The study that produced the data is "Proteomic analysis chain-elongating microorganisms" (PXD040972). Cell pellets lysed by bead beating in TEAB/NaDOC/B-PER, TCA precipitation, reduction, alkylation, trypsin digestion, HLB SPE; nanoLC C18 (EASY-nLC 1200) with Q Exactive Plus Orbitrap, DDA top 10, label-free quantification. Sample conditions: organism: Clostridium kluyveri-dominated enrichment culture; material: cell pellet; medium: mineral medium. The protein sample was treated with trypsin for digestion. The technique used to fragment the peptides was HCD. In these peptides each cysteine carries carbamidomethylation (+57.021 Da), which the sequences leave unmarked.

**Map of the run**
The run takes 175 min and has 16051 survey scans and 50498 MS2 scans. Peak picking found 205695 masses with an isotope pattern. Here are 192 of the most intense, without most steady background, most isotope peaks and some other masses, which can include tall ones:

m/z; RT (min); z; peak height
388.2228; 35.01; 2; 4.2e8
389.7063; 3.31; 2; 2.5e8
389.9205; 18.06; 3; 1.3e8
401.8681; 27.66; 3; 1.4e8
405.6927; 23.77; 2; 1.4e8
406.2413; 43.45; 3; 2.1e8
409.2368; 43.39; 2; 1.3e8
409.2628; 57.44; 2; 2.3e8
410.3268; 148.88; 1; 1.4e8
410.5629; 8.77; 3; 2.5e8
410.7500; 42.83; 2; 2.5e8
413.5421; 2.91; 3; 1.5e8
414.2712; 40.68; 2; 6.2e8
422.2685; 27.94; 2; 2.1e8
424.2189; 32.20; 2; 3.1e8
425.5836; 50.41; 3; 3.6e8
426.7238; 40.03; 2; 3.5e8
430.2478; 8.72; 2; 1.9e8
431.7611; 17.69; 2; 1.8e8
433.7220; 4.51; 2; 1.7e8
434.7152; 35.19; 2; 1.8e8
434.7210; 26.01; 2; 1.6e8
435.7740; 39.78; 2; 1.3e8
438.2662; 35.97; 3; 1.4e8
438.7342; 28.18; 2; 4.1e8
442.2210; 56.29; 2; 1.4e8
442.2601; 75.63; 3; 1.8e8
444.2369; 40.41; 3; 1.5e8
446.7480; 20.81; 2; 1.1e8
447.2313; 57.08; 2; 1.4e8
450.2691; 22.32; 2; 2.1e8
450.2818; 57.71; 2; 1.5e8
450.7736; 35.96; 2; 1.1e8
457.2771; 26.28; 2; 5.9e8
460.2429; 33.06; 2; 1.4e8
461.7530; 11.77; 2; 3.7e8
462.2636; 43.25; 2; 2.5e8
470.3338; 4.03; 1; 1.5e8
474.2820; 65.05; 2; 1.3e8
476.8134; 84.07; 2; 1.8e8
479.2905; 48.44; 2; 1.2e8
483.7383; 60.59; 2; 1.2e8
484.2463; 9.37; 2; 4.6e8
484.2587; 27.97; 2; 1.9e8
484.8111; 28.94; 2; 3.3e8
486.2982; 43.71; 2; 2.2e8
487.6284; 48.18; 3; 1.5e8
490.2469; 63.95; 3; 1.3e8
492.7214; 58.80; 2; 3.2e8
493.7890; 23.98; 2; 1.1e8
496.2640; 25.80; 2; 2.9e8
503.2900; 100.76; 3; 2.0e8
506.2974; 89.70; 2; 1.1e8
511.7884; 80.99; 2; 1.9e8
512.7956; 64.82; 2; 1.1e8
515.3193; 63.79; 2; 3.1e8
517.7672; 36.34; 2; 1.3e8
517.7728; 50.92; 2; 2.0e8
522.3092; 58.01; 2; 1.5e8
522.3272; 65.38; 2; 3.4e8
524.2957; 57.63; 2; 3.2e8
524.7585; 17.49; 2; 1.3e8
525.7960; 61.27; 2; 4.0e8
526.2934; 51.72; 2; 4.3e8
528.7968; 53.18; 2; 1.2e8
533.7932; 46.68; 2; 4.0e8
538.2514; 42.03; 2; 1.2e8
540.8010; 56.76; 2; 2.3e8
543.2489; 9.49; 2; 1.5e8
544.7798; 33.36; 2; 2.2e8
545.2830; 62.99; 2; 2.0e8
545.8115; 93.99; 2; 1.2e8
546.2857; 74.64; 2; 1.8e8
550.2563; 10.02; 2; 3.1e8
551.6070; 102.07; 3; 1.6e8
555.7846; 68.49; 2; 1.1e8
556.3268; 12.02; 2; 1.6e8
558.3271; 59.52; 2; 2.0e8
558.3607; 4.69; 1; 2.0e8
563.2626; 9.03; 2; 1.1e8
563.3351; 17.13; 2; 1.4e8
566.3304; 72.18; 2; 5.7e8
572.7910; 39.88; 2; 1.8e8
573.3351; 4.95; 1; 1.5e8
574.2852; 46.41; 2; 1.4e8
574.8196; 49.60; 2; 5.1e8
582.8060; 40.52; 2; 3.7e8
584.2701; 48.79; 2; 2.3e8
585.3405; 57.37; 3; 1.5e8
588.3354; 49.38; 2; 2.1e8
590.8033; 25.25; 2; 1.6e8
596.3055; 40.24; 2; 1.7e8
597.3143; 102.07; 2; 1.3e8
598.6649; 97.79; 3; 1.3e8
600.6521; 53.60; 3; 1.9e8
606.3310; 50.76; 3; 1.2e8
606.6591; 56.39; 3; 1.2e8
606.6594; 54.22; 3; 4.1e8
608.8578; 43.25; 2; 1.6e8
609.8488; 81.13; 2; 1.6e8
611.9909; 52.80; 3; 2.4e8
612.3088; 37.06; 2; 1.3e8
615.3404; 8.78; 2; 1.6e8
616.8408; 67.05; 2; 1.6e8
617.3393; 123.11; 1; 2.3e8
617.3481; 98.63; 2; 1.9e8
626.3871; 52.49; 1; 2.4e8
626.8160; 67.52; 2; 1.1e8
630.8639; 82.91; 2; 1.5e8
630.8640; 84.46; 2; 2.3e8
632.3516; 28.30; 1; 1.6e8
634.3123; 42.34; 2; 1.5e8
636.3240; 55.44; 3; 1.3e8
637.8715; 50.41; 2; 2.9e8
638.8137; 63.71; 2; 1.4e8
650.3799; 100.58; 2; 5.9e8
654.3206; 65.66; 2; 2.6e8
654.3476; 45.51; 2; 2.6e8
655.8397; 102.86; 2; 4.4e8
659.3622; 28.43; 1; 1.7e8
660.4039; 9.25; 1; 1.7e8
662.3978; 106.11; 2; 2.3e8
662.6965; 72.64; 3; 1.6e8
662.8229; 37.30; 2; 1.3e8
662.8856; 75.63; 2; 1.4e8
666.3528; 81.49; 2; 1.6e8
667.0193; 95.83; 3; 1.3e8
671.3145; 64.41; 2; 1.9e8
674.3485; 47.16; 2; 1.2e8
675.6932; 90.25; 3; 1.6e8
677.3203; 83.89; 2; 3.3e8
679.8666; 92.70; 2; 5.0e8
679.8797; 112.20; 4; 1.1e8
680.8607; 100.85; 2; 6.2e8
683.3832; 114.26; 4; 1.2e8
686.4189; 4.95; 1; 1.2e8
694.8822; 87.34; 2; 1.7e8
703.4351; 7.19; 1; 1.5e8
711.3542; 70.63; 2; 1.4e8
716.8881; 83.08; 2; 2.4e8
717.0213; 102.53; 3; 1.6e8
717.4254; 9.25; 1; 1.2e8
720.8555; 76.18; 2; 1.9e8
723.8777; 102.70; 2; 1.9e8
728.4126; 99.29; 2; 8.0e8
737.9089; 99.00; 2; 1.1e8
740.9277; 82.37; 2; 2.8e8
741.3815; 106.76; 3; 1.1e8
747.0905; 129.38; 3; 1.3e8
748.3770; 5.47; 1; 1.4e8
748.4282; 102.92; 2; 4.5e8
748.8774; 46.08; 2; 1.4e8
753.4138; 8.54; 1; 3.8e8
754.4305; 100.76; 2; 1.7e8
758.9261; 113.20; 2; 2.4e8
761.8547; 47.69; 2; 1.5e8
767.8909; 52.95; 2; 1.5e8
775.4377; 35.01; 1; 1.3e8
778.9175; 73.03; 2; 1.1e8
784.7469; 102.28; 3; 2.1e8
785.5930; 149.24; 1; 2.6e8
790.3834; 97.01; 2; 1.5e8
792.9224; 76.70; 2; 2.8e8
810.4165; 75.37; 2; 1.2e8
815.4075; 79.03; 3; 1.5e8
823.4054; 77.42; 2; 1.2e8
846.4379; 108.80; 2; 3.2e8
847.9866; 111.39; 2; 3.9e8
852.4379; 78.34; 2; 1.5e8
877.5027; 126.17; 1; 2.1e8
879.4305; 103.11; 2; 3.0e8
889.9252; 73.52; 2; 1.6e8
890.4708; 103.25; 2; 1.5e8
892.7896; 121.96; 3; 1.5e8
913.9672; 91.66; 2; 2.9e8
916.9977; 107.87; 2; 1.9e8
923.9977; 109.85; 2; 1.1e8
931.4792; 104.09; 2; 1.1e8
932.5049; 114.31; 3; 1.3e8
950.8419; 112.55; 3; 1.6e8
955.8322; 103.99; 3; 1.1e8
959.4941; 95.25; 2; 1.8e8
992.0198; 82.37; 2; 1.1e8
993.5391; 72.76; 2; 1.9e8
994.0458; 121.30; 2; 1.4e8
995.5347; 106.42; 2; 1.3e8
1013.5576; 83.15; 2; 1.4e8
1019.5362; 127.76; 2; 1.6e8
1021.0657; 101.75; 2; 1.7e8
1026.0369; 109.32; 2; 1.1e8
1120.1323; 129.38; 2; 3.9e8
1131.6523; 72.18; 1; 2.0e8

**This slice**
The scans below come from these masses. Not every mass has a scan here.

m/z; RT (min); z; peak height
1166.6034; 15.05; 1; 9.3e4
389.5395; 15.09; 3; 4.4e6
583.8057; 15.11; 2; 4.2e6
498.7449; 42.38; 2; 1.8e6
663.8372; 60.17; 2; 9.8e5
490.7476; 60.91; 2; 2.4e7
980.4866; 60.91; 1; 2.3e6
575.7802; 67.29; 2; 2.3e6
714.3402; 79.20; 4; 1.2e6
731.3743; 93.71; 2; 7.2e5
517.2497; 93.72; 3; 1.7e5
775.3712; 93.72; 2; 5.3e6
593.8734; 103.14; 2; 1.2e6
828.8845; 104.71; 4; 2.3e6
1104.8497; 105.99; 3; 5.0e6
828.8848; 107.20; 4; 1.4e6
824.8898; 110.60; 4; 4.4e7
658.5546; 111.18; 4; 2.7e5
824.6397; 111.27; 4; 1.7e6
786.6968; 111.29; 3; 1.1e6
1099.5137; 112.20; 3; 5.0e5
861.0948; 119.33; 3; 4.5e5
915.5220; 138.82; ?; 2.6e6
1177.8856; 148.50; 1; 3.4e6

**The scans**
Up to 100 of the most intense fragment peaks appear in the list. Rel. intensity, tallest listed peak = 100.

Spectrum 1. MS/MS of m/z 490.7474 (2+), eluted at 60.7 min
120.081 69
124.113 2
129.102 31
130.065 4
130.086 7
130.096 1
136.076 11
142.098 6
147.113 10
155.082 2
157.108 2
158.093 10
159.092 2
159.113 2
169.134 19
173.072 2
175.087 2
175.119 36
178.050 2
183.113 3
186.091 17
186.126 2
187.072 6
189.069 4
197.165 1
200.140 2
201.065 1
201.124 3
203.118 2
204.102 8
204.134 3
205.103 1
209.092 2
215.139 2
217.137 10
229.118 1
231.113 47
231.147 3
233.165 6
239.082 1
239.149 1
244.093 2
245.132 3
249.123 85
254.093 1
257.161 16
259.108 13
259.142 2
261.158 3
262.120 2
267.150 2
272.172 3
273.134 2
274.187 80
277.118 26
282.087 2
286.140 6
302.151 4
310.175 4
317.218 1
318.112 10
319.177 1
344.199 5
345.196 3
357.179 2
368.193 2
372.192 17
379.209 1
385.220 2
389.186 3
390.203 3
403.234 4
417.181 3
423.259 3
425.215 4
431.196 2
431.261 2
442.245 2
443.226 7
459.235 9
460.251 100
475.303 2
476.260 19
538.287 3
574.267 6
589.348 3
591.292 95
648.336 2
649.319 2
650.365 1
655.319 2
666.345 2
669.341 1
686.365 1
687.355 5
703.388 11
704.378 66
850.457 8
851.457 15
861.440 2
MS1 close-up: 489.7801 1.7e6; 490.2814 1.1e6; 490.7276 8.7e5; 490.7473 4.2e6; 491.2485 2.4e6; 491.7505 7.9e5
Proposed sequence: EFLMGEVR 0.99
Marked peaks:
y1 175.12
y2 274.19
y3 403.23
y4 460.25
y5 591.29
y6 704.38
b2 277.12
b3 390.20
y1-H2O 157.11
y1-NH3 158.09
y2-NH3 257.16
y3-H2O 385.22
y4-H2O 442.25
y4-NH3 443.23
y5-NH3 574.27
y6-H2O 686.37
y6-NH3 687.36
b2-H2O 259.11
b3-H2O 372.19
a2 249.12
int GE 187.07
int MG 189.07
int EV-CO 201.12
int LM-CO 217.14
int EV 229.12
int FL-CO 233.17
int LM 245.13
int FL 261.16
int GEV 286.14
int LMG 302.15
int MGE 318.11
int MGEV 417.18
int LMGE 431.20
F immonium 120.08
Likely interfering peptide: KFNIPGFR [z=2] - y3 379.21, y4 476.26, y5 589.35, y6 703.39, y7 850.46

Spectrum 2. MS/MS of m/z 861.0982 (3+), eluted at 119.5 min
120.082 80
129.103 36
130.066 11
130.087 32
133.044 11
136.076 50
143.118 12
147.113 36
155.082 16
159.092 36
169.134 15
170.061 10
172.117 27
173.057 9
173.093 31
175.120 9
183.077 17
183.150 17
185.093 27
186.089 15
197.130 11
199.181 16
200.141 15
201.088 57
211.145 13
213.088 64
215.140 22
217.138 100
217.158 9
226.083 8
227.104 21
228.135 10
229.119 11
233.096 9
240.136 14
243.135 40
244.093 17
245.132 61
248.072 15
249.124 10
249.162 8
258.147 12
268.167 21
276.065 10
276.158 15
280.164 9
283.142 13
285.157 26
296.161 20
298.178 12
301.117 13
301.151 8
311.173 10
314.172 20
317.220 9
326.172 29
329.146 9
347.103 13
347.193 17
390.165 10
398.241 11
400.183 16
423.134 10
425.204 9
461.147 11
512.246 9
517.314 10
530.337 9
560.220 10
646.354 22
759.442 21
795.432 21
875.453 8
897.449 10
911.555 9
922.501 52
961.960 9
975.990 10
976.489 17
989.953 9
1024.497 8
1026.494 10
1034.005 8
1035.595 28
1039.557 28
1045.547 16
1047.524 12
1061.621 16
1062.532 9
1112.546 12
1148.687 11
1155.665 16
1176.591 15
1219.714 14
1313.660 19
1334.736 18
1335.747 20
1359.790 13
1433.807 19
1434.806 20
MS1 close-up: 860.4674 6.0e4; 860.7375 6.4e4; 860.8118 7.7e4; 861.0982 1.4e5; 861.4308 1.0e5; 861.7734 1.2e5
Proposed sequence: unidentified

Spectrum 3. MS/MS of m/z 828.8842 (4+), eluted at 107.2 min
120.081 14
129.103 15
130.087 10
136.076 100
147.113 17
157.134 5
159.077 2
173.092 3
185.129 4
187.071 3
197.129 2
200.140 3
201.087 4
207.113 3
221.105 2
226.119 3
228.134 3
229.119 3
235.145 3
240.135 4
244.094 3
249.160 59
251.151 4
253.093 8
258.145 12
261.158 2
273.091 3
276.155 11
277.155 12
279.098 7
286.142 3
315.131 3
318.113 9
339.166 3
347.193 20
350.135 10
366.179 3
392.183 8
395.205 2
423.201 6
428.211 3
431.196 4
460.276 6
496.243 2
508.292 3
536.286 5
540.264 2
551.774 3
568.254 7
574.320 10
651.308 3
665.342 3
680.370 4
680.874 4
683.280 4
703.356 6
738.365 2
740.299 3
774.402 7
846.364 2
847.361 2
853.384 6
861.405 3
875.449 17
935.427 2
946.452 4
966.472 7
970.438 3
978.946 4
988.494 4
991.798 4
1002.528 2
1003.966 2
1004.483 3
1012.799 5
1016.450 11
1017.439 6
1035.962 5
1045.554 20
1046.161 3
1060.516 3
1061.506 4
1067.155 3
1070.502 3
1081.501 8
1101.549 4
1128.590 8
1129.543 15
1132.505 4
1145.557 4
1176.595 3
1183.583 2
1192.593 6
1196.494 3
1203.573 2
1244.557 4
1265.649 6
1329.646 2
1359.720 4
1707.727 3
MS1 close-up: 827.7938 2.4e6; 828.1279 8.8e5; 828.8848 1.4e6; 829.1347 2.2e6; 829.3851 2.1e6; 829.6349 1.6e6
Proposed sequence: IYDAMLHDGLIDSFN[Deamidated]NYHM[Oxidation]GITAENIAEK 0.50 or IYDAMLHDGLIDSFNN[Deamidated]YHM[Oxidation]GITAENIAEK 0.45
Same sequence; the site is what is uncertain.
Marked peaks for the leading candidate:
y1 147.11
y2 276.16
y3 347.19
y4 460.28
y5 574.32
y6 703.36
y7 774.40
y8 875.45
y10 1045.55
y11 1192.59
y12 1329.65
y15^2 861.41
y18^2 1035.96
y27^3 1012.80
y28^3 1067.16
b2 277.16
b3 392.18
b9 1016.45
b10 1129.54
y1-H2O 129.10
y1-NH3 130.09
y2-H2O 258.15
y11-CH4SO 1128.59
y12-CH4SO 1265.65
y18-CH4SO^2 1003.97
a2 249.16
a10 1101.55
int IA-CO 157.13
int DA-CO 159.08
int TA 173.09
int IA 185.13
int DA 187.07
int NI-CO 200.14
int AE 201.09
int NI 228.13
int ID 229.12
int EN 244.09
int LH 251.15
int HD 253.09
int YD 279.10
int DGL 286.14
int AEN 315.13
int DAM 318.11
int YDA 350.14
int LHD 366.18
int LHDG 423.20
int DAML 431.20
F immonium 120.08
Y immonium 136.08

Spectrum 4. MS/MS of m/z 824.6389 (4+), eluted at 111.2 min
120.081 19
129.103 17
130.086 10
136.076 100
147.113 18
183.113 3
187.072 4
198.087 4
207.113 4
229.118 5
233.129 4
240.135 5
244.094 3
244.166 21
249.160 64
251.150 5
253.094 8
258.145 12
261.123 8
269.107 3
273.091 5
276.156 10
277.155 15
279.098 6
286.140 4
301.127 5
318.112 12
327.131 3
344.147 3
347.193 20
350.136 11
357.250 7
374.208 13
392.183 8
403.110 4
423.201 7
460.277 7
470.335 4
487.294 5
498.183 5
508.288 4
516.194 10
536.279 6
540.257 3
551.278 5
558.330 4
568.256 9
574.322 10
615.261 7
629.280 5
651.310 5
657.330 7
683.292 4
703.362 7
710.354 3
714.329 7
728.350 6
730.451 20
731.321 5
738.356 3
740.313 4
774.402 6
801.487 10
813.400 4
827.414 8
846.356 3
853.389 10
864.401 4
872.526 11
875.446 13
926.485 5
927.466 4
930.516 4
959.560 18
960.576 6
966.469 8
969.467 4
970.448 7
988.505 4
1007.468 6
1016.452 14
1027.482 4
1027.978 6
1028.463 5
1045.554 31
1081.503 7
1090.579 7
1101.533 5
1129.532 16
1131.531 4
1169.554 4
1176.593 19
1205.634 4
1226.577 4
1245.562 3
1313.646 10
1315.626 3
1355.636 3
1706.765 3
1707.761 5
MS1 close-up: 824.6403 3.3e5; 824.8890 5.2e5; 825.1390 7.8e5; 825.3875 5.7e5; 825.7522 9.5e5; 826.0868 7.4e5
Proposed sequence: IYDAMLHDGLIDSFNNYHMGITAENIAEK 0.99
Marked peaks:
y1 147.11
y2 276.16
y3 347.19
y4 460.28
y5 574.32
y6 703.36
y7 774.40
y8 875.45
y10 1045.55
y11 1176.59
y12 1313.65
y12^2 657.33
y22^2 1226.58
b2 277.16
b3 392.18
b9 1016.45
b10 1129.53
b27^3 1007.47
y1-H2O 129.10
y1-NH3 130.09
y2-H2O 258.15
a2 249.16
a10 1101.53
int DA 187.07
int ID 229.12
int EN 244.09
int LH 251.15
int HD 253.09
int HM 269.11
int YD 279.10
int DGL 286.14
int DAM 318.11
int YDA 350.14
int LHDG 423.20
F immonium 120.08
Y immonium 136.08

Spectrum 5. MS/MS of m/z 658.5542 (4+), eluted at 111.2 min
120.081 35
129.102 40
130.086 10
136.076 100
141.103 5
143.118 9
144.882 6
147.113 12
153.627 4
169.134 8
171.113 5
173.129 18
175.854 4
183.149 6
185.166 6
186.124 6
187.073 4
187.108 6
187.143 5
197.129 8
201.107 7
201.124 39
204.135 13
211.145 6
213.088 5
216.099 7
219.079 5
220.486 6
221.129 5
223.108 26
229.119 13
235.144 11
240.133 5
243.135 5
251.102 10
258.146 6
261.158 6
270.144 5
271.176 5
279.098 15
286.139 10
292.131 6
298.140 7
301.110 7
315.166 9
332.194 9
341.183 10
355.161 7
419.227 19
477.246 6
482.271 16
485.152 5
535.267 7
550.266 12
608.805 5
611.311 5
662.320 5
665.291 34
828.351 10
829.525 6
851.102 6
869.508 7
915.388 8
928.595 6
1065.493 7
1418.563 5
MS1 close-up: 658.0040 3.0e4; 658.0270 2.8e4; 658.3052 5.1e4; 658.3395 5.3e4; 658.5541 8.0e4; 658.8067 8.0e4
Proposed sequence: EKDVEKFEDYVYGLSYDMSQGK as its M+1 isotope 0.90
Marked peaks:
y1 147.11
y2 204.14
y3 332.19
y4 419.23
y5 550.27
y6 665.29
y7 828.35
y8 915.39
b2 258.15
y1-H2O 129.10
y1-NH3 130.09
y2-H2O 186.12
y2-NH3 187.11
y3-NH3 315.17
b2-H2O 240.13
b3-H2O 355.16
int GL-CO 143.12
int GL 171.11
int LS-CO 173.13
int LS 201.12
int SQ 216.10
int MS 219.08
int SY-CO 223.11
int VE 229.12
int SY 251.10
int DY 279.10
F immonium 120.08
Y immonium 136.08

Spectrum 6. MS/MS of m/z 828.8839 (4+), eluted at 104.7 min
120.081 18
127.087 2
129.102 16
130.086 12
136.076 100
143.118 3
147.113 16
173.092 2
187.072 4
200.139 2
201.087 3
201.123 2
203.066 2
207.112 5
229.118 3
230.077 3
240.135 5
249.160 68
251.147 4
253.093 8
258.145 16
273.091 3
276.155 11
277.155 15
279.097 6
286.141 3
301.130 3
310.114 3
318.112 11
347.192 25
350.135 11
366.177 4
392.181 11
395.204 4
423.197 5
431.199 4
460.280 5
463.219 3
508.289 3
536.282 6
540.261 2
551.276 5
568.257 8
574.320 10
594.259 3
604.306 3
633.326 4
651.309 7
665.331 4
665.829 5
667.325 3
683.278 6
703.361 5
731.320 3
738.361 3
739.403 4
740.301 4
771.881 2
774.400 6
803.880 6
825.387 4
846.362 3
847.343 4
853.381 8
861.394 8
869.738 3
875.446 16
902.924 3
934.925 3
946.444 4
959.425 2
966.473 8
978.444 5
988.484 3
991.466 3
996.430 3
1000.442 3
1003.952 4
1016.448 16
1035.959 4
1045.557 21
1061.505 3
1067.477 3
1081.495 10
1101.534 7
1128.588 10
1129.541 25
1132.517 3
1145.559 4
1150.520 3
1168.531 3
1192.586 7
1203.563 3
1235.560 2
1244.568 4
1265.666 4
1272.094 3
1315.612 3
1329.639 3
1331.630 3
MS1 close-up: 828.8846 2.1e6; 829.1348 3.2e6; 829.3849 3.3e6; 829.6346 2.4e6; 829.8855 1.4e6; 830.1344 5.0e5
Against scan 4, the neutral mass is about 16.98 Da heavier. The peaks in common include that scan's y2, y3, y4, y5, y6, y7, y8 and y10.
Proposed sequence: IYDAMLHDGLIDSFN[Deamidated]NYHM[Oxidation]GITAENIAEK 0.90 or IYDAMLHDGLIDSFNN[Deamidated]YHM[Oxidation]GITAENIAEK 0.05
Same sequence; the site is what is uncertain.
Marked peaks for the leading candidate:
y1 147.11
y2 276.16
y3 347.19
y4 460.28
y5 574.32
y6 703.36
y7 774.40
y8 875.45
y10 1045.56
y11 1192.59
y12 1329.64
y12^2 665.33
y14^2 803.88
y15^2 861.39
y16^2 934.93
y17^2 978.44
y18^2 1035.96
b2 277.16
b3 392.18
b4 463.22
b5 594.26
b8 959.43
b9 1016.45
b10 1129.54
y1-H2O 129.10
y1-NH3 130.09
y2-H2O 258.15
y11-CH4SO 1128.59
y12-CH4SO^2 633.33
y14-CH4SO^2 771.88
y16-CH4SO^2 902.92
y17-CH4SO^2 946.44
y18-CH4SO^2 1003.95
a2 249.16
a10 1101.53
int TA 173.09
int DA 187.07
int AE 201.09
int ID-CO 201.12
int DS 203.07
int ID 229.12
int N[Deamidated]N 230.08
int HD 253.09
int YD 279.10
int DGL 286.14
int YH 301.13
int HDG 310.11
int DAM 318.11
int YDA 350.14
int LHD 366.18
int LHDG 423.20
int DAML 431.20
F immonium 120.08
Y immonium 136.08
y12^2 iso1 665.83

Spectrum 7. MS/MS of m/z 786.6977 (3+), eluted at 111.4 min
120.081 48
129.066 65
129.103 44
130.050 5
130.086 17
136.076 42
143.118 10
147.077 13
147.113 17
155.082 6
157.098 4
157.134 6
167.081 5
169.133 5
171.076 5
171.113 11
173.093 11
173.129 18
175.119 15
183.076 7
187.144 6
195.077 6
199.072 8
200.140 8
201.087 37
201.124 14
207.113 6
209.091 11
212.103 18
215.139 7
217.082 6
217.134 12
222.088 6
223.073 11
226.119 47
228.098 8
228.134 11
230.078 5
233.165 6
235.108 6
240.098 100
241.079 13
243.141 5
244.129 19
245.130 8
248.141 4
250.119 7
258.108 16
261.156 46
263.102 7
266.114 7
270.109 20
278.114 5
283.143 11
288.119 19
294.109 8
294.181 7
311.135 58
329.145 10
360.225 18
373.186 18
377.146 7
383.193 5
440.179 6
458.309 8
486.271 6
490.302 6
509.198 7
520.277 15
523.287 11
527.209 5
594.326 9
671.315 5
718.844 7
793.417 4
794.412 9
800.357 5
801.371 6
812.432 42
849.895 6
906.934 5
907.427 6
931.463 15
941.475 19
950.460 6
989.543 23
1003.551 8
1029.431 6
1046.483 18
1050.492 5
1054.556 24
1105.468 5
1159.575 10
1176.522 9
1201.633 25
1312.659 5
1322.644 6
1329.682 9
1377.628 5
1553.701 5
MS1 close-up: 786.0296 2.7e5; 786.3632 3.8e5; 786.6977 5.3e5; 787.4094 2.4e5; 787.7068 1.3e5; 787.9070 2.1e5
Proposed sequence: EQAESLFDNYLDHAEAYVNK as its M+2 isotope 0.99
Marked peaks:
y1 147.11
y2 261.16
y3 360.23
y4 523.29
y5 594.33
y7 794.41
y8 931.46
y9 1046.48
y10 1159.58
y11 1322.64
y12^2 718.84
y14^2 849.90
b2 258.11
b3 329.15
y1-H2O 129.10
y1-NH3 130.09
y2-NH3 244.13
b2-H2O 240.10
b2-NH3 241.08
b3-H2O 311.14
b4-H2O 440.18
b5-H2O 527.21
int AES-H2O 270.11
int AES 288.12
int FDN 377.15
F immonium 120.08
Y immonium 136.08

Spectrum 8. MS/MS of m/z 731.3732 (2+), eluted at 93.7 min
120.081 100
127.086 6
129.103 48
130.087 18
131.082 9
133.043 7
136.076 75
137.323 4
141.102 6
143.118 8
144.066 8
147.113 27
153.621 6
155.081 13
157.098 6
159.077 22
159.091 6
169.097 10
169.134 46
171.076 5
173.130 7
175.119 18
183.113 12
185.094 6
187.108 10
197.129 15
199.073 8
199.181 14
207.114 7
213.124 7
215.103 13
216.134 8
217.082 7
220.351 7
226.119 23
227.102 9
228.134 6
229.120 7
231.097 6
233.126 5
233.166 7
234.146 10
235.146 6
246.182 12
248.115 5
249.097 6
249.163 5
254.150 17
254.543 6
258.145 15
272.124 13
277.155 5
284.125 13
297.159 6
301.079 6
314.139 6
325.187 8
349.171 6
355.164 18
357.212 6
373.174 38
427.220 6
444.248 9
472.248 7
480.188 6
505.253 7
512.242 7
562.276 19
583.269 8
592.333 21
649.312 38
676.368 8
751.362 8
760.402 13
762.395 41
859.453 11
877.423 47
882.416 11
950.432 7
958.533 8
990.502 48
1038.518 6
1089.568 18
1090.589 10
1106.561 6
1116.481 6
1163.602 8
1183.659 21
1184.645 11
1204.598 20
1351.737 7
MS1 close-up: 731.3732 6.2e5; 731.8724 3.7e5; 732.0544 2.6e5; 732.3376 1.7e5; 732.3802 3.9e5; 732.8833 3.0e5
Proposed sequence: TGVDVLDISGGLCR 0.99
Marked peaks:
y1 175.12
y4 505.25
y5 562.28
y6 649.31
y7 762.40
y8 877.42
y9 990.50
y10 1089.57
y11 1204.60
b2 159.08
b3 258.15
b4 373.17
b5 472.25
b4-H2O 355.16
a2 131.08
a5 444.25
int GGL 228.13
int GVD 272.12
C(cam) immonium 133.04

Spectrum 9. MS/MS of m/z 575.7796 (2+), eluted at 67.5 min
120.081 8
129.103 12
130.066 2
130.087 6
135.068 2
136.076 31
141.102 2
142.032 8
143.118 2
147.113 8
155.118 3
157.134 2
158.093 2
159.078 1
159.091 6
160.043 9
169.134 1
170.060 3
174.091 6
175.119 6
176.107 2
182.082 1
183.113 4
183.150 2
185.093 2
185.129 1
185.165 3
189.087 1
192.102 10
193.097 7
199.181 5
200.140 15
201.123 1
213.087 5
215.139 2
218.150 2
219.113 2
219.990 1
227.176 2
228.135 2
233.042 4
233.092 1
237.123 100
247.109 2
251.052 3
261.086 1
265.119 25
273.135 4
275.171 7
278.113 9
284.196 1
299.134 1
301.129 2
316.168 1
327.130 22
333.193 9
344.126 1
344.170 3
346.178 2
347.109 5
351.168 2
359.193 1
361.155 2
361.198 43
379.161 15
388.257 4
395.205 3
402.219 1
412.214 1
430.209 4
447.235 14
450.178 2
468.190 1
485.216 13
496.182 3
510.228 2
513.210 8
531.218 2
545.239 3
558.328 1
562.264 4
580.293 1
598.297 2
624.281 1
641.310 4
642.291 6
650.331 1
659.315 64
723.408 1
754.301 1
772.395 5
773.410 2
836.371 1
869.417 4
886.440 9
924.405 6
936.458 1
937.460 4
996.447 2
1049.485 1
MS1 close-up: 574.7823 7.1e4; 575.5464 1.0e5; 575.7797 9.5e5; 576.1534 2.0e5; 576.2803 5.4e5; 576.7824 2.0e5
Proposed sequence: TYNIPDNWK 0.99
Marked peaks:
y1 147.11
y2 333.19
y3 447.24
y4 562.26
y5 659.32
y6 772.40
y7 886.44
b2 265.12
b3 379.16
y1-H2O 129.10
y1-NH3 130.09
y2-NH3 316.17
y3-NH3 430.21
y4-NH3 545.24
y5-H2O 641.31
y5-NH3 642.29
y7-NH3 869.42
b2-H2O 247.11
b3-H2O 361.16
a2 237.12
a3 351.17
int PD-CO 185.09
int NI-CO 200.14
int PD 213.09
int NI 228.14
int NW-CO 273.14
int YN 278.11
int NW 301.13
int PDN 327.13
int PDNW 513.21
Y immonium 136.08
W immonium 159.09

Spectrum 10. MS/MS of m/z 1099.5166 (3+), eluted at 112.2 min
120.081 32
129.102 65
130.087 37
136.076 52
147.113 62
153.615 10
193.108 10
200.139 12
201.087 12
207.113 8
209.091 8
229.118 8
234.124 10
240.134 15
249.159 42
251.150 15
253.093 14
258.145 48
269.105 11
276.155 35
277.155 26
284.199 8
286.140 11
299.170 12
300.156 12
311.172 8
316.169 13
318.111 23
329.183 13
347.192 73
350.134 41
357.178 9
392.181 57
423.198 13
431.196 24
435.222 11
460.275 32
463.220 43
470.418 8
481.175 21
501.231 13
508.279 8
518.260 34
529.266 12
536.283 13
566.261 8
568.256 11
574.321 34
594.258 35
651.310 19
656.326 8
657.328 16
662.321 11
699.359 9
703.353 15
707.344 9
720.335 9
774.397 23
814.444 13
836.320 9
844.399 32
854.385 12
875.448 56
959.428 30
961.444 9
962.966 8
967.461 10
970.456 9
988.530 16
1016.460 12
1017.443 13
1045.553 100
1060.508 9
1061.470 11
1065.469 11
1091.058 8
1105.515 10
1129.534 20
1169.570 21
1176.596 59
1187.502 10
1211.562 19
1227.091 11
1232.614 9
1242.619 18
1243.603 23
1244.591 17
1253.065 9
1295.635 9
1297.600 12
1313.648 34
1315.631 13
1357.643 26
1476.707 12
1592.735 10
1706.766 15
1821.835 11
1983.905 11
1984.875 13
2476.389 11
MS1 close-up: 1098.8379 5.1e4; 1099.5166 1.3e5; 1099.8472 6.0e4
Against scan 4, this peptide measures about 1.00 Da heavier. The peaks in common include that scan's y5, y6, y7, y8, y10, y11, y12 and y12^2. Shifted by that mass, divided by the ion's charge: scan 4's y22^2 to 1227.09.
Proposed sequence: IYDAMLHDGLIDSFN[Deamidated]NYHMGITAENIAEK 0.60 or IYDAMLHDGLIDSFNN[Deamidated]YHMGITAENIAEK 0.30
Same sequence; the site is what is uncertain.
Marked peaks for the leading candidate:
y1 147.11
y2 276.16
y3 347.19
y4 460.28
y5 574.32
y6 703.35
y7 774.40
y8 875.45
y9 988.53
y10 1045.55
y11 1176.60
y12 1313.65
y12^2 657.33
y13 1476.71
y17^2 970.46
y21^2 1169.57
y22^2 1227.09
b2 277.16
b3 392.18
b4 463.22
b5 594.26
b6 707.34
b7 844.40
b8 959.43
b9 1016.46
b10 1129.53
b11 1242.62
b12 1357.64
b15 1706.77
b17 1983.91
b21^2 1211.56
b23^2 1297.60
y1-H2O 129.10
y1-NH3 130.09
y2-H2O 258.15
y3-H2O 329.18
y12-H2O 1295.64
y17-H2O^2 961.44
b22-H2O^2 1253.07
a2 249.16
a4 435.22
a5 566.26
int AE 201.09
int ID 229.12
int LH 251.15
int HD 253.09
int HM 269.11
int GLI 284.20
int DGL 286.14
int NIA 299.17
int AML 316.17
int DAM 318.11
int YDA 350.13
int ENI 357.18
int LHDG 423.20
int DAML 431.20
int YDAM 481.18
F immonium 120.08
Y immonium 136.08

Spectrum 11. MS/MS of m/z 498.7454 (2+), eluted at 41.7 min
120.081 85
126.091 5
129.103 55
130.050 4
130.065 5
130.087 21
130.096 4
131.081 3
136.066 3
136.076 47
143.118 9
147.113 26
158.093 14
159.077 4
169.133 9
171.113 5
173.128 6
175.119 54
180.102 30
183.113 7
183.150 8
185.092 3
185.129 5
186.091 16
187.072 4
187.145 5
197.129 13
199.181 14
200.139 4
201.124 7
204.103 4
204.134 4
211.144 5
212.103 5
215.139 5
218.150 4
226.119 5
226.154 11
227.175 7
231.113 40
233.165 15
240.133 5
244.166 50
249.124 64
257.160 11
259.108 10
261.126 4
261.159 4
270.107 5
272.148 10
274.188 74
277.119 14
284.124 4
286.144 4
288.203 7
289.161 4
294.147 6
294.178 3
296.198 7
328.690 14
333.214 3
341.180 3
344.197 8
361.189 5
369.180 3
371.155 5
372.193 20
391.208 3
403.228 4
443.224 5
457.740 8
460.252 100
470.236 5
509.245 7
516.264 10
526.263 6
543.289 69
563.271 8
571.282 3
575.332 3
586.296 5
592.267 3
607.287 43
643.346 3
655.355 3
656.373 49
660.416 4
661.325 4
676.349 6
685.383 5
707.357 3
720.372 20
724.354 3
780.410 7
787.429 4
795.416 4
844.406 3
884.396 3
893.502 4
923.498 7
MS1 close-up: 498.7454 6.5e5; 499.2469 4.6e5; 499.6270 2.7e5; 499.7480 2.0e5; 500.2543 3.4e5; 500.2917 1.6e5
Compared with scan 1, the neutral mass is about 16.00 Da heavier. The peaks in common include that scan's b2, y1, y2, y3 and y4. Moved by the same mass: scan 1's y5 to 607.29, y6 to 720.37.
Proposed sequence: EFLM[Oxidation]GEVR 0.99
Marked peaks:
y1 175.12
y2 274.19
y3 403.23
y4 460.25
y5 607.29
y6 720.37
b2 277.12
y1-NH3 158.09
y2-NH3 257.16
y4-NH3 443.22
y5-CH4SO 543.29
y6-CH4SO 656.37
b2-H2O 259.11
b3-H2O 372.19
a2 249.12
F immonium 120.08

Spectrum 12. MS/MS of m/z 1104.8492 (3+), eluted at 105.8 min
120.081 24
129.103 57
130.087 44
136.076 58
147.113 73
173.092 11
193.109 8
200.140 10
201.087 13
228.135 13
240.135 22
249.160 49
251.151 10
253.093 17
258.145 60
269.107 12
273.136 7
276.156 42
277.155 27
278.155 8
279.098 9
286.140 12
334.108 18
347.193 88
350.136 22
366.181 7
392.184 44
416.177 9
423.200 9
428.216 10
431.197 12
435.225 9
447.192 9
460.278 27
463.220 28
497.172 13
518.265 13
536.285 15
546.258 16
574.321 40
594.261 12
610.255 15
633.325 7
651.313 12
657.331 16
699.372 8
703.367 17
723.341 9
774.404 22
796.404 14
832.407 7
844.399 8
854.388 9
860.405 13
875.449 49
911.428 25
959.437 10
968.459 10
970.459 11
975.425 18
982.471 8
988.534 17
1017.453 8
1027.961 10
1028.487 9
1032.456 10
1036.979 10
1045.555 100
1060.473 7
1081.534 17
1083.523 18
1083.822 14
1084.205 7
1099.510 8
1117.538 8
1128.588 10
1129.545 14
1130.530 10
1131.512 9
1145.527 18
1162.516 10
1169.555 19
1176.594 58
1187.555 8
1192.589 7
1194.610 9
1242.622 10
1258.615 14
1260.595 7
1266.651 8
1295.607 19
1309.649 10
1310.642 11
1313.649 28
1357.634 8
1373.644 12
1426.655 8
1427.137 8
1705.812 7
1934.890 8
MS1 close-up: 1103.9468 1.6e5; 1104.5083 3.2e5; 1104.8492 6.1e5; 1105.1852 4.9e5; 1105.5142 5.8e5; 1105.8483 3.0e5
The same neutral mass as scan 6, at another charge. A modification may sit on another residue here, which would move the fragments between the two sites. The peaks in common include that scan's y2, y3, y4, y5, y6, y7, y8 and y10.
Proposed sequence: IYDAM[Oxidation]LHDGLIDSFNN[Deamidated]YHMGITAENIAEK 0.55 or IYDAM[Oxidation]LHDGLIDSFN[Deamidated]NYHMGITAENIAEK 0.45
Same sequence; the site is what is uncertain.
Marked peaks for the leading candidate:
y1 147.11
y2 276.16
y3 347.19
y4 460.28
y5 574.32
y6 703.37
y7 774.40
y8 875.45
y9 988.53
y10 1045.56
y11 1176.59
y12 1313.65
y12^2 657.33
y17^2 970.46
y18^2 1027.96
y21^2 1169.56
y23^2 1295.61
b2 277.16
b3 392.18
b4 463.22
b5 610.26
b6 723.34
b7 860.41
b8 975.43
b9 1032.46
b10 1145.53
b11 1258.62
b12 1373.64
b25^2 1427.14
y1-H2O 129.10
y1-NH3 130.09
y2-H2O 258.15
y15-H2O^2 844.40
b5-CH4SO 546.26
b7-CH4SO 796.40
b8-CH4SO 911.43
b10-CH4SO 1081.53
b12-CH4SO 1309.65
a2 249.16
a4 435.23
a7 832.41
a10 1117.54
int TA 173.09
int NI-CO 200.14
int AE 201.09
int NI 228.14
int LH 251.15
int HD 253.09
int HM 269.11
int YD 279.10
int DGL 286.14
int DAM[Oxidation] 334.11
int YDA 350.14
int LHD 366.18
int TAEN 416.18
int LHDG 423.20
int AENI 428.22
int DAM[Oxidation]L 447.19
int YDAM[Oxidation] 497.17
F immonium 120.08
Y immonium 136.08
b12-CH4SO iso1 1310.64

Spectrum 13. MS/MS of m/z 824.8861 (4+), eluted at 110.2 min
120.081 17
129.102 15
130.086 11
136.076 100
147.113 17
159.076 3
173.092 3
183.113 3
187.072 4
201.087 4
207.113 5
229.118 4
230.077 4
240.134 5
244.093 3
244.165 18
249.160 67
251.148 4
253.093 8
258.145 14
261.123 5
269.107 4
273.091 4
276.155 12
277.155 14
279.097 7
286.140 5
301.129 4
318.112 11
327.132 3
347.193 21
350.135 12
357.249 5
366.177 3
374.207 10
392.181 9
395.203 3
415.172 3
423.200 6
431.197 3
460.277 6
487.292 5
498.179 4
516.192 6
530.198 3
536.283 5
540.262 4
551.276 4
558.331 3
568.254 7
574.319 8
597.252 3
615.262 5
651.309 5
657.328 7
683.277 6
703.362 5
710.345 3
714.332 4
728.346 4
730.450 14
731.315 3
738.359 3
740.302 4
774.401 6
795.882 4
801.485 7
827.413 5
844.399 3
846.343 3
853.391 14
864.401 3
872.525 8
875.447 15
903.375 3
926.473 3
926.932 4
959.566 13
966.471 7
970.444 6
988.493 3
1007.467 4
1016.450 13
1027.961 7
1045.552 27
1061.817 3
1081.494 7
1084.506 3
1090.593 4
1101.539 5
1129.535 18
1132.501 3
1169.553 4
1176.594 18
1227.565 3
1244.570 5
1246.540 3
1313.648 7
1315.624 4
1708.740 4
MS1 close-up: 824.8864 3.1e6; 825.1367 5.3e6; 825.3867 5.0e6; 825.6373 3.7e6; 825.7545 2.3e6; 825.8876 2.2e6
Against scan 4, this peptide measures about 0.99 Da heavier. The peaks in common include that scan's y5, y6, y7, y8, y10, y11, y12 and y12^2.
Proposed sequence: IYDAMLHDGLIDSFN[Deamidated]NYHMGITAENIAEK 0.90 or IYDAMLHDGLIDSFNN[Deamidated]YHMGITAENIAEK 0.05
Same sequence; the site is what is uncertain.
Marked peaks for the leading candidate:
y1 147.11
y2 276.16
y3 347.19
y4 460.28
y5 574.32
y6 703.36
y7 774.40
y8 875.45
y10 1045.55
y11 1176.59
y12 1313.65
y12^2 657.33
y14^2 795.88
y15^2 853.39
y16^2 926.93
y17^2 970.44
y18^2 1027.96
y19^2 1084.51
y21^2 1169.55
y27^3 1007.47
y28^3 1061.82
b2 277.16
b3 392.18
b7 844.40
b9 1016.45
b10 1129.54
y1-H2O 129.10
y1-NH3 130.09
y2-H2O 258.15
a2 249.16
a10 1101.54
int DA-CO 159.08
int TA 173.09
int DA 187.07
int AE 201.09
int ID 229.12
int N[Deamidated]N 230.08
int EN 244.09
int LH 251.15
int HD 253.09
int HM 269.11
int YD 279.10
int DGL 286.14
int YH 301.13
int DAM 318.11
int YDA 350.14
int LHD 366.18
int NYH 415.17
int LHDG 423.20
int DAML 431.20
int N[Deamidated]NYH 530.20
F immonium 120.08
Y immonium 136.08

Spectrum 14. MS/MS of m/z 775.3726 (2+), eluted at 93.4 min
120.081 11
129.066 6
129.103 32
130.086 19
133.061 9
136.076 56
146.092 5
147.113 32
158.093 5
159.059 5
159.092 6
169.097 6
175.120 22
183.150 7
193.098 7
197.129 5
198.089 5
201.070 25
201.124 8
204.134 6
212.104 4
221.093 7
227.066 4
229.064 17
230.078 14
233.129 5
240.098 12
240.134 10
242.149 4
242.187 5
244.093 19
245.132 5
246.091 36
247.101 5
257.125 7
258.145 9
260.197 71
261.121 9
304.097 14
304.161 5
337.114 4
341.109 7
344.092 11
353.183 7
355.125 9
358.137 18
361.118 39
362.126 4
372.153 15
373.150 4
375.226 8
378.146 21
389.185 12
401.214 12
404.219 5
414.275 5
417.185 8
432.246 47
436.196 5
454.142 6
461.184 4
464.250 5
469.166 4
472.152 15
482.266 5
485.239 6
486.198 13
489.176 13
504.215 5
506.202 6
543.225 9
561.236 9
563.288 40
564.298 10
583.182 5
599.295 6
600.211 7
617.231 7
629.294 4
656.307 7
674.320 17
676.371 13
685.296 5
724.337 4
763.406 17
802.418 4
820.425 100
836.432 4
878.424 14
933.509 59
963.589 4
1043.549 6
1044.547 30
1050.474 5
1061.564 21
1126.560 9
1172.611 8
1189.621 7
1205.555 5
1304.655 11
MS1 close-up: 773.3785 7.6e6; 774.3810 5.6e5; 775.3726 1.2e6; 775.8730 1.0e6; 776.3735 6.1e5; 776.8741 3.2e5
Proposed sequence: MNDQQLGSLMGDIK 0.99
Marked peaks:
y1 147.11
y2 260.20
y3 375.23
y4 432.25
y5 563.29
y6 676.37
y7 763.41
y8 820.43
y9 933.51
y10 1061.56
y11 1189.62
y12 1304.66
b2 246.09
b3 361.12
b4 489.18
b5 617.23
y1-H2O 129.10
y1-NH3 130.09
y2-H2O 242.19
y8-H2O 802.42
y10-H2O 1043.55
y10-NH3 1044.55
b2-NH3 229.06
b3-NH3 344.09
b4-NH3 472.15
b5-NH3 600.21
a4 461.18
int SL 201.12
int ND 230.08
int LGS-H2O 240.13
int QL 242.15
int DQ 244.09
int LM 245.13
int QQ 257.13
int LGS 258.15
int MGD 304.10
int NDQ 358.14
int DQQ 372.15
int GSLM 389.19
int DQQL 485.24
int NDQQ 486.20

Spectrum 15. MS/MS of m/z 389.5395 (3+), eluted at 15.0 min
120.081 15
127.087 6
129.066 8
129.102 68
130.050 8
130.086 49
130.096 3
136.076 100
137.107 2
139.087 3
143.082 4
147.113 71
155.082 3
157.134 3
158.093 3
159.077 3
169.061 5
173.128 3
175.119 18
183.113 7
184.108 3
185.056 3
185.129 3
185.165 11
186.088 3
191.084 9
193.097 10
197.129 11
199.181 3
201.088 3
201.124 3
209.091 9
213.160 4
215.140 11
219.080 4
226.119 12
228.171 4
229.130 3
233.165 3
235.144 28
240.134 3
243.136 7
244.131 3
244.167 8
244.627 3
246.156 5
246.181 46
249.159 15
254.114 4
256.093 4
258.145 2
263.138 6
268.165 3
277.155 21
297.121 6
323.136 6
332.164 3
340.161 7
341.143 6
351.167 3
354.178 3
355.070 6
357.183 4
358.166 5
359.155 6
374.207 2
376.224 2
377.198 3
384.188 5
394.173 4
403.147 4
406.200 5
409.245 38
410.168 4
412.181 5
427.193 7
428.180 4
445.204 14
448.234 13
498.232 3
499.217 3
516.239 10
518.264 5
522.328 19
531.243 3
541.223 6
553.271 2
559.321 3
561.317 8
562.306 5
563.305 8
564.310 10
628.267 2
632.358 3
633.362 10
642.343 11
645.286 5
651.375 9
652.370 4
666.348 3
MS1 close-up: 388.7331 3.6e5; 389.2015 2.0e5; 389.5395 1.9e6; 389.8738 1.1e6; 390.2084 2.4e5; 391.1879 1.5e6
Proposed sequence: NKDSAEIYVK 0.99
Marked peaks:
y1 147.11
y2 246.18
y3 409.25
y4 522.33
y5 651.38
b3 358.17
b4 445.20
b5 516.24
b6 645.29
y1-H2O 129.10
y1-NH3 130.09
y2-H2O 228.17
y5-H2O 633.36
y9-NH3^2 518.26
b2-NH3 226.12
b3-H2O 340.16
b3-NH3 341.14
b4-H2O 427.19
b4-NH3 428.18
b5-H2O 498.23
b5-NH3 499.22
b6-NH3 628.27
int SA 159.08
int AE 201.09
int EI-CO 215.14
int YV-CO 235.14
int EI 243.14
int KD 244.13
int IY-CO 249.16
int YV 263.14
int IY 277.16
int IYV 376.22
int DSAE 403.15
int EIY 406.20
Y immonium 136.08

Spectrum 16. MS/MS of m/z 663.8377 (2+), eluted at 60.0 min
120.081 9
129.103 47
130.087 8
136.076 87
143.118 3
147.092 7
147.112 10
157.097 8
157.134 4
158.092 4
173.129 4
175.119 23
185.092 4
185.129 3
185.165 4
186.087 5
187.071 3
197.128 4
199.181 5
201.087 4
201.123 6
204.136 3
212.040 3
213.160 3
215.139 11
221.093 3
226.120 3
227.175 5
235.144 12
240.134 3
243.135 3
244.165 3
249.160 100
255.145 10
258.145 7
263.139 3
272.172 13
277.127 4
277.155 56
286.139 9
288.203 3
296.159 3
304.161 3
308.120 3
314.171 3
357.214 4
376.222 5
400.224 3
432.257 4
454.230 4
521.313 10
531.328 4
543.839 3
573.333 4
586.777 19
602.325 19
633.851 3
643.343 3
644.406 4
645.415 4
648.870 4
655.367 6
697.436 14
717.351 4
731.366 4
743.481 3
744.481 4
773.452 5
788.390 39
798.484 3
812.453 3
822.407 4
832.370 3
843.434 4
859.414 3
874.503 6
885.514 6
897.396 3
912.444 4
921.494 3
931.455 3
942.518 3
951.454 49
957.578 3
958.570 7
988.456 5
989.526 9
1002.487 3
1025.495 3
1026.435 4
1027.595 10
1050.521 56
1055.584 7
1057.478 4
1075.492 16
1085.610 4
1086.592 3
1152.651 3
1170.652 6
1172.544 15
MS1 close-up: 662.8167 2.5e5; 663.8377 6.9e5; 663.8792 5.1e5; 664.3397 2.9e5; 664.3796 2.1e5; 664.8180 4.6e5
Proposed sequence: YIVYGEGQIRE 0.99
Marked peaks:
y2 304.16
y5 602.33
y6 731.37
y7 788.39
y8 951.45
y9 1050.52
b2 277.16
b3 376.22
a2 249.16
int GQ-CO 158.09
int IV-CO 185.17
int GQ 186.09
int GE 187.07
int IV 213.16
int YG 221.09
int VY-CO 235.14
int VY 263.14
Y immonium 136.08

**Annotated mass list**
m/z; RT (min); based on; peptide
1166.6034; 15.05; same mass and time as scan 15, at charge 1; NKDSAEIYVK
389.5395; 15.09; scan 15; NKDSAEIYVK
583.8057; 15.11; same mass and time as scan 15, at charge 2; NKDSAEIYVK
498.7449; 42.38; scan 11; EFLM[Oxidation]GEVR
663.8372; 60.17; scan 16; YIVYGEGQIRE
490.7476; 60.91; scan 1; EFLMGEVR
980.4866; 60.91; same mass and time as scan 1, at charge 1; EFLMGEVR
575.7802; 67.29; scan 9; TYNIPDNWK
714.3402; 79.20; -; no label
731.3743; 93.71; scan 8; TGVDVLDISGGLCR
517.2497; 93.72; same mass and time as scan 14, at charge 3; MNDQQLGSLMGDIK
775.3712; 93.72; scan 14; MNDQQLGSLMGDIK
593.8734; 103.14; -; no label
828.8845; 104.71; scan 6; IYDAMLHDGLIDSFN[Deamidated]NYHM[Oxidation]GITAENIAEK (site uncertain)
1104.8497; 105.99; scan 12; IYDAM[Oxidation]LHDGLIDSFNN[Deamidated]YHMGITAENIAEK (site uncertain)
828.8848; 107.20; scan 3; IYDAMLHDGLIDSFN[Deamidated]NYHM[Oxidation]GITAENIAEK (site uncertain)
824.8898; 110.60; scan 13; IYDAMLHDGLIDSFN[Deamidated]NYHMGITAENIAEK (site uncertain)
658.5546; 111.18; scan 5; EKDVEKFEDYVYGLSYDMSQGK as its M+1 isotope
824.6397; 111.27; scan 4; IYDAMLHDGLIDSFNNYHMGITAENIAEK
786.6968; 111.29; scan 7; EQAESLFDNYLDHAEAYVNK as its M+2 isotope
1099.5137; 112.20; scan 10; IYDAMLHDGLIDSFN[Deamidated]NYHMGITAENIAEK (site uncertain)
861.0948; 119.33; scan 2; no label
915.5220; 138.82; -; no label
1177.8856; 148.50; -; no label